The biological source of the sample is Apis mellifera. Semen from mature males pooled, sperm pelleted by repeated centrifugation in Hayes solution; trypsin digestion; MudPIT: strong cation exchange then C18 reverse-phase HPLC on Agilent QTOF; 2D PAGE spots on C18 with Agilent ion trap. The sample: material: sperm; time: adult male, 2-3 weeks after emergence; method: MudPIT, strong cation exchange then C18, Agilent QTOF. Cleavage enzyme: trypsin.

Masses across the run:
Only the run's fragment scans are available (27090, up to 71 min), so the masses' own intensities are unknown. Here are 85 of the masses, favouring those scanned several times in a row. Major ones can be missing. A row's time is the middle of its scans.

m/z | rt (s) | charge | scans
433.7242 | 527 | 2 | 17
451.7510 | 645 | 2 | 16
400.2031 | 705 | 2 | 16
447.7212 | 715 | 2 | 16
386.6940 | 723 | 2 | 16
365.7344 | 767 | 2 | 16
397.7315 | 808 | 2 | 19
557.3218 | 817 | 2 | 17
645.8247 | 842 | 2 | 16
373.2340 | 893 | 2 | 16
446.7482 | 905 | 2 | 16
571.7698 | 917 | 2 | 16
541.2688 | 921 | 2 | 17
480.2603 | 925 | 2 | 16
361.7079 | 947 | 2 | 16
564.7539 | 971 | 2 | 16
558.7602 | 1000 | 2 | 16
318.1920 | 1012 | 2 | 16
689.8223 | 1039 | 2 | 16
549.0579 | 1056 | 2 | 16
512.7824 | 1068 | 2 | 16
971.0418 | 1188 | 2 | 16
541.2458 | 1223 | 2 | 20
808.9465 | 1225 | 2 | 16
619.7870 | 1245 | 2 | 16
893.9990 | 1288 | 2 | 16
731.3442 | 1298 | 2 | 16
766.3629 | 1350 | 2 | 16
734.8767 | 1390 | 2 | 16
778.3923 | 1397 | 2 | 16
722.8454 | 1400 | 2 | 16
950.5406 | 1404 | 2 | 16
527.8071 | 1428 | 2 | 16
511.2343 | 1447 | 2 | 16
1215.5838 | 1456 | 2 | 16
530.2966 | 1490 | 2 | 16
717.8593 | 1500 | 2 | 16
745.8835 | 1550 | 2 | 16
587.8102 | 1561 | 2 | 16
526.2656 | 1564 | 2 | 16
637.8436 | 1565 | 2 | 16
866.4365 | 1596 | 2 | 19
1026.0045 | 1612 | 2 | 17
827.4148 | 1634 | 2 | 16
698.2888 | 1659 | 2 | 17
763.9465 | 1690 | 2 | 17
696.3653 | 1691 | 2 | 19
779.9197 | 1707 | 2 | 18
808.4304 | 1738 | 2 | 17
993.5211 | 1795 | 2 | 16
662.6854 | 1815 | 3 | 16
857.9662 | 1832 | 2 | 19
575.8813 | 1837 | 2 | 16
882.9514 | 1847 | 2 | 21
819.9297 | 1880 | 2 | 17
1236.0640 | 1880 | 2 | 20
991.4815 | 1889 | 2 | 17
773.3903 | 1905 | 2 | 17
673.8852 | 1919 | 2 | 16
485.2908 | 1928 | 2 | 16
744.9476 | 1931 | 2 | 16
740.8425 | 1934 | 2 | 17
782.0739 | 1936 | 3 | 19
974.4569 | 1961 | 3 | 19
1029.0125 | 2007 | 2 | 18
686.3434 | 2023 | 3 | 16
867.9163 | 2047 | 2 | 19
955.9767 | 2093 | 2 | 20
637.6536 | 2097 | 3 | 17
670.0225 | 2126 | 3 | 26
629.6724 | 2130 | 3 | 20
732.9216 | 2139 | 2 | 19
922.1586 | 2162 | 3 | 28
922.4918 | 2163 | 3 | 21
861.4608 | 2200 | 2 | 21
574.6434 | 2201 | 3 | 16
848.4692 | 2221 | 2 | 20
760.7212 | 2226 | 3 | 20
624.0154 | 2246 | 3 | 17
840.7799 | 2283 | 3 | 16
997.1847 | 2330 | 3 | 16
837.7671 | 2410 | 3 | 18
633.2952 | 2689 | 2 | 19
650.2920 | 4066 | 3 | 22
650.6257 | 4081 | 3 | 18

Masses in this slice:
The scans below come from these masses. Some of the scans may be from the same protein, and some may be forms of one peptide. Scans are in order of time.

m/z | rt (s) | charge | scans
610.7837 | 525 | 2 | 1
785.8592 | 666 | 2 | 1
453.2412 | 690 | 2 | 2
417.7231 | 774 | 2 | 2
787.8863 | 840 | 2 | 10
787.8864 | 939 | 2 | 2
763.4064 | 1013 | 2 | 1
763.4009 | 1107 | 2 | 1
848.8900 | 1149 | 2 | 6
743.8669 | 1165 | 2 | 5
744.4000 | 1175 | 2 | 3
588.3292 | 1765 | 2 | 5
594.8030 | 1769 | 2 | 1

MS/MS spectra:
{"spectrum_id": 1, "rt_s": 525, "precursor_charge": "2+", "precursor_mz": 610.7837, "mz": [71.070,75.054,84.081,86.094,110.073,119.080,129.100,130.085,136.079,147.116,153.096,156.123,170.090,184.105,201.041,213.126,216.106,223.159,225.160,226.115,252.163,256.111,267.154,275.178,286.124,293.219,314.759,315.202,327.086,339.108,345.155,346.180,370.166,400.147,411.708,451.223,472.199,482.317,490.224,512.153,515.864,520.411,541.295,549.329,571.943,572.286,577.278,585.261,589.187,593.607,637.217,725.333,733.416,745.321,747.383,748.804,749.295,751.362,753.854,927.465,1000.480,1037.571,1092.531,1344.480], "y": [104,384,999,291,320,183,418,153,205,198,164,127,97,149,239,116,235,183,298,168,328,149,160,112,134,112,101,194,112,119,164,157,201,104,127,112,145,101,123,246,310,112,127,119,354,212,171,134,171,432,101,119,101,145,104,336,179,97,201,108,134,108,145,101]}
Fragment assignments: none made
Top hit: no peptide assigned

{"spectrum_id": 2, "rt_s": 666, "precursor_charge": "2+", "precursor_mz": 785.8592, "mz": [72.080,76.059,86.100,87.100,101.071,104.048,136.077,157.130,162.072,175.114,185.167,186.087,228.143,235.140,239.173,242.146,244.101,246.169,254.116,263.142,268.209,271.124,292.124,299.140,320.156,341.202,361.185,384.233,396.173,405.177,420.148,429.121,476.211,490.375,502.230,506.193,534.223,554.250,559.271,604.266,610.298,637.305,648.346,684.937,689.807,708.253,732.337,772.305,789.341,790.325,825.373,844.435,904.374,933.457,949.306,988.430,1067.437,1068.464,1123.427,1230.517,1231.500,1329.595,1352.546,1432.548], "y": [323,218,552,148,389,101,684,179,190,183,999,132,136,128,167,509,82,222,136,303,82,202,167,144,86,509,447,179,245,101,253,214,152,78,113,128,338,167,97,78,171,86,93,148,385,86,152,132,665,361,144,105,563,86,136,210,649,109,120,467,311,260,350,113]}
Fragment assignments:
175.11: y1+
361.19: y3+
476.21: y4+
604.27: y5+
732.34: y6+
789.34: y7+
904.37: y8+
1067.44: y9+
534.22: y9++
1230.52: y10+
1329.60: y11+
242.15: b3+
228.14: y2-H2O+
772.31: y7-NH3+
101.07: a2+
72.08: V immonium
136.08: Y immonium
1231.50: y10+ M+1
Top hit: GAIVYYDGQQDDAR - 0.99

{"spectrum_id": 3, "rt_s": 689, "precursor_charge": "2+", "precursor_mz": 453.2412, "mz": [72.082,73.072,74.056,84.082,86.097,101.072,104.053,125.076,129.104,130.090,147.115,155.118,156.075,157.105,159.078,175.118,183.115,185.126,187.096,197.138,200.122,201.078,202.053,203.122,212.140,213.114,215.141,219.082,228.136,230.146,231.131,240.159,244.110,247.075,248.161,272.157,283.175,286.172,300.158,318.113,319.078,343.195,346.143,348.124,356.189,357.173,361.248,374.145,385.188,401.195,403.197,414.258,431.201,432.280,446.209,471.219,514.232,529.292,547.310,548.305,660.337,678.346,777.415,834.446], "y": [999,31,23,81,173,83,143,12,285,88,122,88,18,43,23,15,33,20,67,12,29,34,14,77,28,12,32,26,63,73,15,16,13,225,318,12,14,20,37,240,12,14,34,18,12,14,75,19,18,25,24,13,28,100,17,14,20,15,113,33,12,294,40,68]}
Fragment assignments:
147.12: y1+
248.16: y2+
361.25: y3+
432.28: y4+
547.31: y5+
678.35: y6+
777.42: y7+
834.45: y8+
228.14: b3+
129.10: y1-H2O+
130.09: y1-NH3+
230.15: y2-H2O+
231.13: y2-NH3+
414.26: y4-H2O+
529.29: y5-H2O+
660.34: y6-H2O+
101.07: a2+
185.13: int. AL
215.14: int. LT
219.08: int. MD-CO
247.08: int. MD
286.17: int. ALT
300.16: int. DAL
318.11: int. MDA
346.14: int. VMD
431.20: int. MDAL
72.08: V immonium
84.08: K-NH3 immonium
86.10: L/I immonium
104.05: M immonium
548.31: y5+ M+1
Top hit: AGVMDALTK - 0.99

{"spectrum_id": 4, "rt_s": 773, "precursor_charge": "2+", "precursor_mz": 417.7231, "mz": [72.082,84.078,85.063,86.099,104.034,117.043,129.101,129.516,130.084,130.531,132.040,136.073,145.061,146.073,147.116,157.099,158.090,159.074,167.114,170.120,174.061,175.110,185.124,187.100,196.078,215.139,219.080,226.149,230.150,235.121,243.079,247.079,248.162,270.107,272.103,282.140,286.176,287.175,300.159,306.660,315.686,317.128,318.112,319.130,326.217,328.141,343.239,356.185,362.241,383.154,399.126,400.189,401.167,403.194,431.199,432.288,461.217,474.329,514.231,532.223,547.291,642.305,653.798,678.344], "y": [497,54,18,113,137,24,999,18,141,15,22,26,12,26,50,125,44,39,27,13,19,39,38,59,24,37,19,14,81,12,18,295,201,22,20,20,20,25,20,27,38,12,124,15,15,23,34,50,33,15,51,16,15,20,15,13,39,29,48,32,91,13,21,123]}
Compared with scan 3, the neutral mass is about 71.04 Da lighter. Shared peaks include scan 3's y1+, y2+, y4+ and y6+. Shifted by that mass: scan 3's b3+ to 157.10 (b2+ here).
Fragment assignments:
147.12: y1+
248.16: y2+
432.29: y4+
547.29: y5+
678.34: y6+
157.10: b2+
130.08: y1-NH3+
230.15: y2-H2O+
343.24: y3-H2O+
129.10: a2+
215.14: int. LT
219.08: int. MD-CO
247.08: int. MD
286.18: int. ALT
300.16: int. DAL
318.11: int. MDA
431.20: int. MDAL
72.08: V immonium
86.10: L/I immonium
Top hit: GVMDALTK - 0.99

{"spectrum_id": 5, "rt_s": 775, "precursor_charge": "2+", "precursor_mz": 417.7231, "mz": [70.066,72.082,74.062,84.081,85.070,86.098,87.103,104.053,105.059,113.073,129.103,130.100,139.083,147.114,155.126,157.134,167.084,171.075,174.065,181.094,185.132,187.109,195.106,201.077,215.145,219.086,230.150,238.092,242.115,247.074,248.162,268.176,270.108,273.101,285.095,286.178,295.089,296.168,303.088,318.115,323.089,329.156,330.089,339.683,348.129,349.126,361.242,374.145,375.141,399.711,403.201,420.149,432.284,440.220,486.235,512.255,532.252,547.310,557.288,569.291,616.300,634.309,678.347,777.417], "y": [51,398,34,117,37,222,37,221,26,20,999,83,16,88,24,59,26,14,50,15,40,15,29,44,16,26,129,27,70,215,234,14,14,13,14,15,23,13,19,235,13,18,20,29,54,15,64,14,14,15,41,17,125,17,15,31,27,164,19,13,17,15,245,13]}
The same precursor as scan 4 and at about the same time. Shared peaks include scan 4's y1+, y2+, y4+ and y6+.
Fragment assignments:
147.11: y1+
248.16: y2+
361.24: y3+
432.28: y4+
547.31: y5+
678.35: y6+
339.68: y6++
777.42: y7+
230.15: y2-H2O+
139.08: b2-H2O+
569.29: b6-H2O+
129.10: a2+
157.13: int. AL-CO
185.13: int. AL
247.07: int. MD
286.18: int. ALT
318.12: int. MDA
72.08: V immonium
74.06: T immonium
84.08: K-NH3 immonium
86.10: L/I immonium
104.05: M immonium
87.10: L/I immonium M+1
105.06: M immonium M+1
Top hit: GVMDALTK - 0.99

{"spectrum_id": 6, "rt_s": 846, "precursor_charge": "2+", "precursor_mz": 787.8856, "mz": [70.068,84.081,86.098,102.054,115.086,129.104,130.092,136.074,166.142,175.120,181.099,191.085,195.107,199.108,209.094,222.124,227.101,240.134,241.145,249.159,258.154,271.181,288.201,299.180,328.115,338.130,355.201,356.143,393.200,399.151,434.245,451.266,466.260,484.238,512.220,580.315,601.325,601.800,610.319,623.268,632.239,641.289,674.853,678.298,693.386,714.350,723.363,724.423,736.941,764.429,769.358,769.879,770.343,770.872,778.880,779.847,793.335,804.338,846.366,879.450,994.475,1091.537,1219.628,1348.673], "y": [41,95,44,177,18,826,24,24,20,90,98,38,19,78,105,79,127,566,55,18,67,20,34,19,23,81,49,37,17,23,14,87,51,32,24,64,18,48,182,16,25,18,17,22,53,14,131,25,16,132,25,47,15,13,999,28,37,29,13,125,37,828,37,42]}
Fragment assignments:
175.12: y1+
288.20: y2+
451.27: y3+
580.32: y4+
693.39: y5+
764.43: y6+
879.45: y7+
994.48: y8+
1091.54: y9+
1219.63: y10+
610.32: y10++
1348.67: y11+
674.85: y11++
723.36: y12++
227.10: b2+
356.14: b3+
484.24: b4+
271.18: y2-NH3+
434.25: y3-NH3+
601.33: y10-H2O++
601.80: y10-NH3++
714.35: y12-H2O++
209.09: b2-H2O+
338.13: b3-H2O+
678.30: b6-H2O+
793.34: b7-H2O+
102.05: a1+
199.11: a2+
778.88: parent-H2O++
328.12: int. PDD
355.20: int. PEK
399.15: int. PDDA
70.07: P immonium
84.08: K-NH3 immonium
86.10: L/I immonium
136.07: Y immonium
Top hit: EPEKPDDALEYIR - 0.99

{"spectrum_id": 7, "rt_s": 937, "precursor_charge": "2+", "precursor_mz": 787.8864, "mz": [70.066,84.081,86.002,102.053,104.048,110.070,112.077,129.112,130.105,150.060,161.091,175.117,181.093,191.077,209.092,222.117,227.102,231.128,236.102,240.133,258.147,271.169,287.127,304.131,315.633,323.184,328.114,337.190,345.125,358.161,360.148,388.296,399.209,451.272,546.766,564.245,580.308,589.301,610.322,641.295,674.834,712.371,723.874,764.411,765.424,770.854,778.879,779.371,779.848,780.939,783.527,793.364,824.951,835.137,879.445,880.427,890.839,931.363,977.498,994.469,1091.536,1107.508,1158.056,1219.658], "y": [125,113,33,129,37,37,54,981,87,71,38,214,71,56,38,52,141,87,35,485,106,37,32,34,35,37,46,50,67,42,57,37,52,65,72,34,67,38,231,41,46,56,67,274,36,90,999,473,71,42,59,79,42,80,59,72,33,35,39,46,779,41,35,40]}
The same precursor as scan 6, but 2 min later. The peaks in common include scan 6's y1+, y3+, y4+, y6+, y7+, y8+, y9+ and y10++.
Fragment assignments:
175.12: y1+
451.27: y3+
580.31: y4+
764.41: y6+
879.45: y7+
994.47: y8+
1091.54: y9+
1219.66: y10+
610.32: y10++
674.83: y11++
227.10: b2+
271.17: y2-NH3+
209.09: b2-H2O+
564.25: b5-NH3+
793.36: b7-H2O+
1107.51: b10-NH3+
102.05: a1+
778.88: parent-H2O++
779.37: parent-NH3++
240.13: int. EK-H2O
258.15: int. EK
328.11: int. PDD
70.07: P immonium
84.08: K-NH3 immonium
129.11: R immonium
765.42: y6+ M+1
Top hit: EPEKPDDALEYIR - 0.99

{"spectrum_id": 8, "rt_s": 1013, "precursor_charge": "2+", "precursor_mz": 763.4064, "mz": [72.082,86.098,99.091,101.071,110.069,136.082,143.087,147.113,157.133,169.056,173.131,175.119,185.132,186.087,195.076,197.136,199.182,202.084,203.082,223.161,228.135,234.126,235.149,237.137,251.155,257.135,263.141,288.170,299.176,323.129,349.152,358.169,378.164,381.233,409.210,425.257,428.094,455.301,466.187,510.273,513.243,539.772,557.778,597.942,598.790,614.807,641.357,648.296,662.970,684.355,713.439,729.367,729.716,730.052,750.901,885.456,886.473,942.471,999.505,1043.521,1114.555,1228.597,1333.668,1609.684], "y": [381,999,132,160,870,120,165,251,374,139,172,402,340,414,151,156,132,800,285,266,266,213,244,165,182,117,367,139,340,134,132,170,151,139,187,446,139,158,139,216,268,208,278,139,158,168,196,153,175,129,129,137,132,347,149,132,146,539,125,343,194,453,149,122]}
Fragment assignments:
175.12: y1+
425.26: y3+
942.47: y8+
1043.52: y9+
1114.56: y10+
557.78: y10++
1228.60: y11+
614.81: y11++
641.36: b7+
1333.67: b13-H2O+
157.13: a2+
86.10: L/I immonium
110.07: H immonium
Top hit: AIINATGPFTDHIR - 0.99

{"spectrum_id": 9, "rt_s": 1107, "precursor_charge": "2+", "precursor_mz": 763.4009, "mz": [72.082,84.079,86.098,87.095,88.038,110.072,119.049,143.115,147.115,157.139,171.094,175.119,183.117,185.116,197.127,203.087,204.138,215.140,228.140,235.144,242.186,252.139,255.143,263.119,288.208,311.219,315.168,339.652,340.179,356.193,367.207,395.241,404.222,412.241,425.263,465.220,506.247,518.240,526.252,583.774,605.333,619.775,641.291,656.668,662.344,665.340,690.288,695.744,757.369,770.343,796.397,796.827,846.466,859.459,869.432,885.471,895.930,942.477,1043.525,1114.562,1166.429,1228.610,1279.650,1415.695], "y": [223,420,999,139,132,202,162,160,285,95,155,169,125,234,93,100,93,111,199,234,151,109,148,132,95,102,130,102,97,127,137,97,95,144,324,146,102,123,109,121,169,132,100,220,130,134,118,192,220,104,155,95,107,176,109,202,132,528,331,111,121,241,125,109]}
The same precursor as scan 8, but 2 min later. Recurring here: scan 8's y1+, y3+, y8+, y9+, y10+ and y11+.
Fragment assignments:
175.12: y1+
288.21: y2+
425.26: y3+
942.48: y8+
1043.53: y9+
1114.56: y10+
1228.61: y11+
885.47: b9+
662.34: y12-H2O++
86.10: L/I immonium
88.04: D immonium
110.07: H immonium
Top hit: AIINATGPFTDHIR - 0.90

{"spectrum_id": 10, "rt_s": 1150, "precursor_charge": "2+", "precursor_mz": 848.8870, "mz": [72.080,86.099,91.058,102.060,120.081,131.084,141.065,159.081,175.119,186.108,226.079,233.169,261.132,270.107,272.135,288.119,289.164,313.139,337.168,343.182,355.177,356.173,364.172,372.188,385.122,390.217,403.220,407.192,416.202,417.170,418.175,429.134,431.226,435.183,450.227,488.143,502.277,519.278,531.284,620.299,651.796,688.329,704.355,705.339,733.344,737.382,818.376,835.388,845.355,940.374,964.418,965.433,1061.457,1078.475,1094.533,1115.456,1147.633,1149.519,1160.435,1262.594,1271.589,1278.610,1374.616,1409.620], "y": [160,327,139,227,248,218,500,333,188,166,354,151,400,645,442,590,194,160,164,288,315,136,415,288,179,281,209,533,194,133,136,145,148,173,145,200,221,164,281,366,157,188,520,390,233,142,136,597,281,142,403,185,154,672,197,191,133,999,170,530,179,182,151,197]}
Fragment assignments:
175.12: y1+
289.16: y2+
519.28: y4+
704.36: y6+
835.39: y7+
964.42: y8+
1078.48: y9+
1149.52: y10+
1262.59: y11+
1409.62: y12+
705.34: y12++
159.08: b2+
288.12: b3+
435.18: b4+
733.34: b7+
272.14: y2-NH3+
818.38: y7-NH3+
1061.46: y9-NH3+
141.07: b2-H2O+
270.11: b3-H2O+
417.17: b4-H2O+
845.36: b8-NH3+
131.08: a2+
407.19: a4+
416.20: int. GQMV
72.08: V immonium
120.08: F immonium
965.43: y8+ M+1
Top hit: ASEFLANEMGQMVNR - 0.99

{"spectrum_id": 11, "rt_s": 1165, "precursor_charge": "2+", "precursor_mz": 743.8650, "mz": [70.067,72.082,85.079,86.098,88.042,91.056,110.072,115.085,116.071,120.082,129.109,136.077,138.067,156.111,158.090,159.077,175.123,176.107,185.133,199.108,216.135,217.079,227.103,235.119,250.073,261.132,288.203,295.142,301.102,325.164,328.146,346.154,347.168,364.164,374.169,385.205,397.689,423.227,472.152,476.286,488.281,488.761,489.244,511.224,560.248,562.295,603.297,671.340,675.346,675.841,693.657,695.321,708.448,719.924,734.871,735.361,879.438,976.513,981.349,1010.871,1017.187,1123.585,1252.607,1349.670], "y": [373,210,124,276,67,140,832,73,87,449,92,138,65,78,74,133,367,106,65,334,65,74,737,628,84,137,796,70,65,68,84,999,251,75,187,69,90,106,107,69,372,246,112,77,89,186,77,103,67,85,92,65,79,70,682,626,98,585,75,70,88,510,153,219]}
Fragment assignments:
175.12: y1+
288.20: y2+
488.28: y4+
603.30: y5+
879.44: y7+
976.51: y8+
488.76: y8++
1123.59: y9+
562.30: y9++
1252.61: y10+
1349.67: y11+
675.35: y11++
235.12: b2+
364.16: b3+
511.22: b4+
158.09: y1-NH3+
346.15: b3-H2O+
734.87: parent-H2O++
735.36: parent-NH3++
199.11: int. PE-CO
227.10: int. PE
374.17: int. PEF
70.07: P immonium
86.10: L/I immonium
88.04: D immonium
110.07: H immonium
120.08: F immonium
136.08: Y immonium
675.84: y11++ M+1
Top hit: HPEFPYIDAEIR - 0.99

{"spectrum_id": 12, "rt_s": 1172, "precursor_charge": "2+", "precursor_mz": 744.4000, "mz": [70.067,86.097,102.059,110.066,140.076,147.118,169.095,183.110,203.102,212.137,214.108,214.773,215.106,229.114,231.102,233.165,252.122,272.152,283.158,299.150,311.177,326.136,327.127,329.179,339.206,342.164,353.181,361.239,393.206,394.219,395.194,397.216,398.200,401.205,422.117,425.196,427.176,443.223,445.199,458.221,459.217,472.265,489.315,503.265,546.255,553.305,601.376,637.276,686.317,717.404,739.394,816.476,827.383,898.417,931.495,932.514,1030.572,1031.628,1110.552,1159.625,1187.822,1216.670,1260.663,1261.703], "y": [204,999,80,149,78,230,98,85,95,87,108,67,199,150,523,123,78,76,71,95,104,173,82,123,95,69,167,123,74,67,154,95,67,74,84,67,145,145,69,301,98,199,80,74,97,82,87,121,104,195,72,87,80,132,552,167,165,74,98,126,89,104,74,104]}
Fragment assignments:
147.12: y1+
361.24: y3+
489.32: y4+
717.40: y6+
816.48: y7+
931.50: y8+
1030.57: y9+
1159.63: y10+
1260.66: y11+
329.18: b4+
458.22: b5+
472.27: y4-NH3+
311.18: b4-H2O+
1110.55: b11-NH3+
401.21: int. GITE
86.10: L/I immonium
459.22: b5+ M+1
932.51: y8+ M+1
Top hit: GGITEVDVEVQTLK - 0.99

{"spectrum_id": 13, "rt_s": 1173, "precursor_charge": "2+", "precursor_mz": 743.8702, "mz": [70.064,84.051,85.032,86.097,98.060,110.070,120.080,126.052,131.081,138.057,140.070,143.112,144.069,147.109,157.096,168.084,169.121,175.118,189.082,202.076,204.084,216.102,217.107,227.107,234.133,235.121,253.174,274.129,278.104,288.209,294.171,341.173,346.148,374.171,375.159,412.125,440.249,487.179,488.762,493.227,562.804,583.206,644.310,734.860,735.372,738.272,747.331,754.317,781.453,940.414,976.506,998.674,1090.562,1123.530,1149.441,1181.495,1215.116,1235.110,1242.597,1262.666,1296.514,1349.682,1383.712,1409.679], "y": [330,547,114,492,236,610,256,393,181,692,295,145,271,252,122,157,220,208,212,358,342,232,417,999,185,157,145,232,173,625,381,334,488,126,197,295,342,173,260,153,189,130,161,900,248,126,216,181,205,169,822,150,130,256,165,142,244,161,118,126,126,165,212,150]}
Same precursor as scan 11 and at about the same time. The peaks in common include that scan's b2+, y1+, y2+, y8+, y8++ and y11+.
Fragment assignments:
175.12: y1+
288.21: y2+
440.25: y7++
976.51: y8+
488.76: y8++
1349.68: y11+
235.12: b2+
217.11: b2-H2O+
346.15: b3-H2O+
493.23: b4-H2O+
1181.50: b10-H2O+
734.86: parent-H2O++
735.37: parent-NH3++
374.17: int. PEF
70.06: P immonium
86.10: L/I immonium
110.07: H immonium
120.08: F immonium
Top hit: HPEFPYIDAEIR - 0.99

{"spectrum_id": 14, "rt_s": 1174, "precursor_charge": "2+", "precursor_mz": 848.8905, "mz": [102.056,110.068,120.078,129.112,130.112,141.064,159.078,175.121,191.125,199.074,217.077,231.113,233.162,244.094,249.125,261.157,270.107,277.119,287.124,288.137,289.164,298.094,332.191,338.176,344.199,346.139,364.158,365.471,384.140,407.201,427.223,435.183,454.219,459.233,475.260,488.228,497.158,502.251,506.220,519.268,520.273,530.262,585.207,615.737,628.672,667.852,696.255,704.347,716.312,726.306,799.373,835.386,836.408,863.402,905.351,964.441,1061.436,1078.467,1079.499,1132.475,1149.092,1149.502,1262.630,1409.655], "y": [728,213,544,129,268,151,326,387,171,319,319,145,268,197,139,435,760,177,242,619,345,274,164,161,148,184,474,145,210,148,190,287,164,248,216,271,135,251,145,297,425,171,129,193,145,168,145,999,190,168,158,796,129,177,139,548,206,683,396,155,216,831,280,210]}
Same precursor as scan 10 and at about the same time. The peaks in common include that scan's b4+, y1+, y2+, y4+, y6+, y7+, y9+ and y10+.
Fragment assignments:
175.12: y1+
289.16: y2+
519.27: y4+
704.35: y6+
835.39: y7+
964.44: y8+
1078.47: y9+
1149.50: y10+
1409.66: y12+
159.08: b2+
435.18: b4+
502.25: y4-NH3+
1061.44: y9-NH3+
1132.48: y10-NH3+
141.06: b2-H2O+
270.11: b3-H2O+
530.26: b5-H2O+
716.31: b7-NH3+
199.07: int. SE-H2O
217.08: int. SE
231.11: int. MV
233.16: int. FL-CO
244.09: int. NE
249.13: int. EF-CO
261.16: int. FL
277.12: int. EF
332.19: int. FLA
102.06: E immonium
120.08: F immonium
129.11: R immonium
Top hit: ASEFLANEMGQMVNR - 0.99

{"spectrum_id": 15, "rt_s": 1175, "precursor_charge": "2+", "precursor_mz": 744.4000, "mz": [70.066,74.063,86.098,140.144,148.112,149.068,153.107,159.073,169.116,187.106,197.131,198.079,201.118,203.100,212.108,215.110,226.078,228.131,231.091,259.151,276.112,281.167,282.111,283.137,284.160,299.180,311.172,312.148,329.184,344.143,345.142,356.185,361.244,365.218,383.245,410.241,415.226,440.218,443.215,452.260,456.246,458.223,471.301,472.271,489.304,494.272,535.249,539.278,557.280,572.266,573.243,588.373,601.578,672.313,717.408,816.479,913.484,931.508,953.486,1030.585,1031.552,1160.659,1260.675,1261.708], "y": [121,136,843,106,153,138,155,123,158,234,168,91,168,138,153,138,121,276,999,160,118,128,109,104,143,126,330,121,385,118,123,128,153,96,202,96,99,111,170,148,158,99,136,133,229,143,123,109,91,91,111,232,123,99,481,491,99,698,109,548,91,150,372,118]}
Same precursor as scan 12 and at about the same time. The peaks in common include scan 12's b5+, y3+, y4+, y6+, y7+, y8+, y9+ and y11+.
Fragment assignments:
361.24: y3+
489.30: y4+
588.37: y5+
717.41: y6+
816.48: y7+
931.51: y8+
1030.59: y9+
1260.68: y11+
228.13: b3+
329.18: b4+
458.22: b5+
557.28: b6+
672.31: b7+
471.30: y4-H2O+
472.27: y4-NH3+
913.48: y8-H2O+
311.17: b4-H2O+
440.22: b5-H2O+
539.28: b6-H2O+
344.14: int. EVD
443.22: int. EVDV
456.25: int. VEVQ
86.10: L/I immonium
Top hit: GGITEVDVEVQTLK - 0.99

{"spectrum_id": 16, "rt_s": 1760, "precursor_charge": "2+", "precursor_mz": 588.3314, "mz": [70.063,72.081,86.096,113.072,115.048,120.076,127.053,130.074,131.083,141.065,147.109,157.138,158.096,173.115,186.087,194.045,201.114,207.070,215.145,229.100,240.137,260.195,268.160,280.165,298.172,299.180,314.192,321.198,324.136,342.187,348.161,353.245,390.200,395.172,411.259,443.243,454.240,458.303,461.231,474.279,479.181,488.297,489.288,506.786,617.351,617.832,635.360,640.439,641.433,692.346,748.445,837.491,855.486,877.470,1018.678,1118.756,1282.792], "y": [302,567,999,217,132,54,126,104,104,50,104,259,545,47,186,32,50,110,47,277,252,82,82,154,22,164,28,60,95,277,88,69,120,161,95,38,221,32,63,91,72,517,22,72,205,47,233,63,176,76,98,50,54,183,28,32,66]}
Fragment assignments:
147.11: y1+
260.20: y2+
488.30: y4+
635.36: y5+
748.45: y6+
877.47: y7+
186.09: b2+
299.18: b3+
158.10: a2+
229.10: int. PM
342.19: int. PML
390.20: int. ELF
70.06: P immonium
86.10: L/I immonium
Top hit: NALELFPMLK - 0.90

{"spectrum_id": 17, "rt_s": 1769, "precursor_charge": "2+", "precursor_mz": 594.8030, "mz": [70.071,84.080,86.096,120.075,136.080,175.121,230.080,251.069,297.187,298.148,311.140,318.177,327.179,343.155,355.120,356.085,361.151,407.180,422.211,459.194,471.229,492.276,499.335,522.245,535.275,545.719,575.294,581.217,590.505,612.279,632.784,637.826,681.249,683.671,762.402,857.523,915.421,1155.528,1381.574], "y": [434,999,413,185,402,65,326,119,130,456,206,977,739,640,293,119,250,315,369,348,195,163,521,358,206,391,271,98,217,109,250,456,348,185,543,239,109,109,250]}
Fragment assignments: none made
Top hit: not identified

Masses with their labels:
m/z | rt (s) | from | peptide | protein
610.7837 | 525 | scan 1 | unlabelled | -
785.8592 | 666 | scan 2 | GAIVYYDGQQDDAR | Glycerol-3-phosphate dehydrogenase (A0A7M7MM53)
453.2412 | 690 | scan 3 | AGVMDALTK | c-Myc-binding protein isoform X1 (A0A7M7INY6)
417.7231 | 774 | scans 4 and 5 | GVMDALTK | c-Myc-binding protein isoform X1 (A0A7M7INY6)
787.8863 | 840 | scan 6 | EPEKPDDALEYIR | c-Myc-binding protein isoform X1 (A0A7M7INY6)
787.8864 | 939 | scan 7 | EPEKPDDALEYIR | c-Myc-binding protein isoform X1 (A0A7M7INY6)
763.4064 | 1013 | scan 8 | AIINATGPFTDHIR | Glycerol-3-phosphate dehydrogenase (A0A7M7MM53)
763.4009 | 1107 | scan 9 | AIINATGPFTDHIR | Glycerol-3-phosphate dehydrogenase (A0A7M7MM53)
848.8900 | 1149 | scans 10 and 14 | ASEFLANEMGQMVNR | Glycerol-3-phosphate dehydrogenase (A0A7M7MM53)
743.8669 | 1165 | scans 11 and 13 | HPEFPYIDAEIR | Glycerol-3-phosphate dehydrogenase (A0A7M7MM53)
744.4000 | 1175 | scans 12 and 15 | GGITEVDVEVQTLK | c-Myc-binding protein isoform X1 (A0A7M7INY6)
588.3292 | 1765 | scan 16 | NALELFPMLK | Glycerol-3-phosphate dehydrogenase (A0A7M7MM53)
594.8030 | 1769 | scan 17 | unlabelled | -

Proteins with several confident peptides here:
- Scans 2, 8, 9, 10, 11, 13, 14 and 16: 5 peptides of Glycerol-3-phosphate dehydrogenase (LOC551904, A0A7M7MM53). These scans cover residues 189-198, 204-217, 274-287, 517-528 and 585-599 of its 753 residues.
- Scans 3, 4, 5, 6, 7, 12 and 15: 4 peptides of c-Myc-binding protein isoform X1 (551912, A0A7M7INY6). These scans cover residues 36-44, 52-64 and 68-81 of its 108 residues.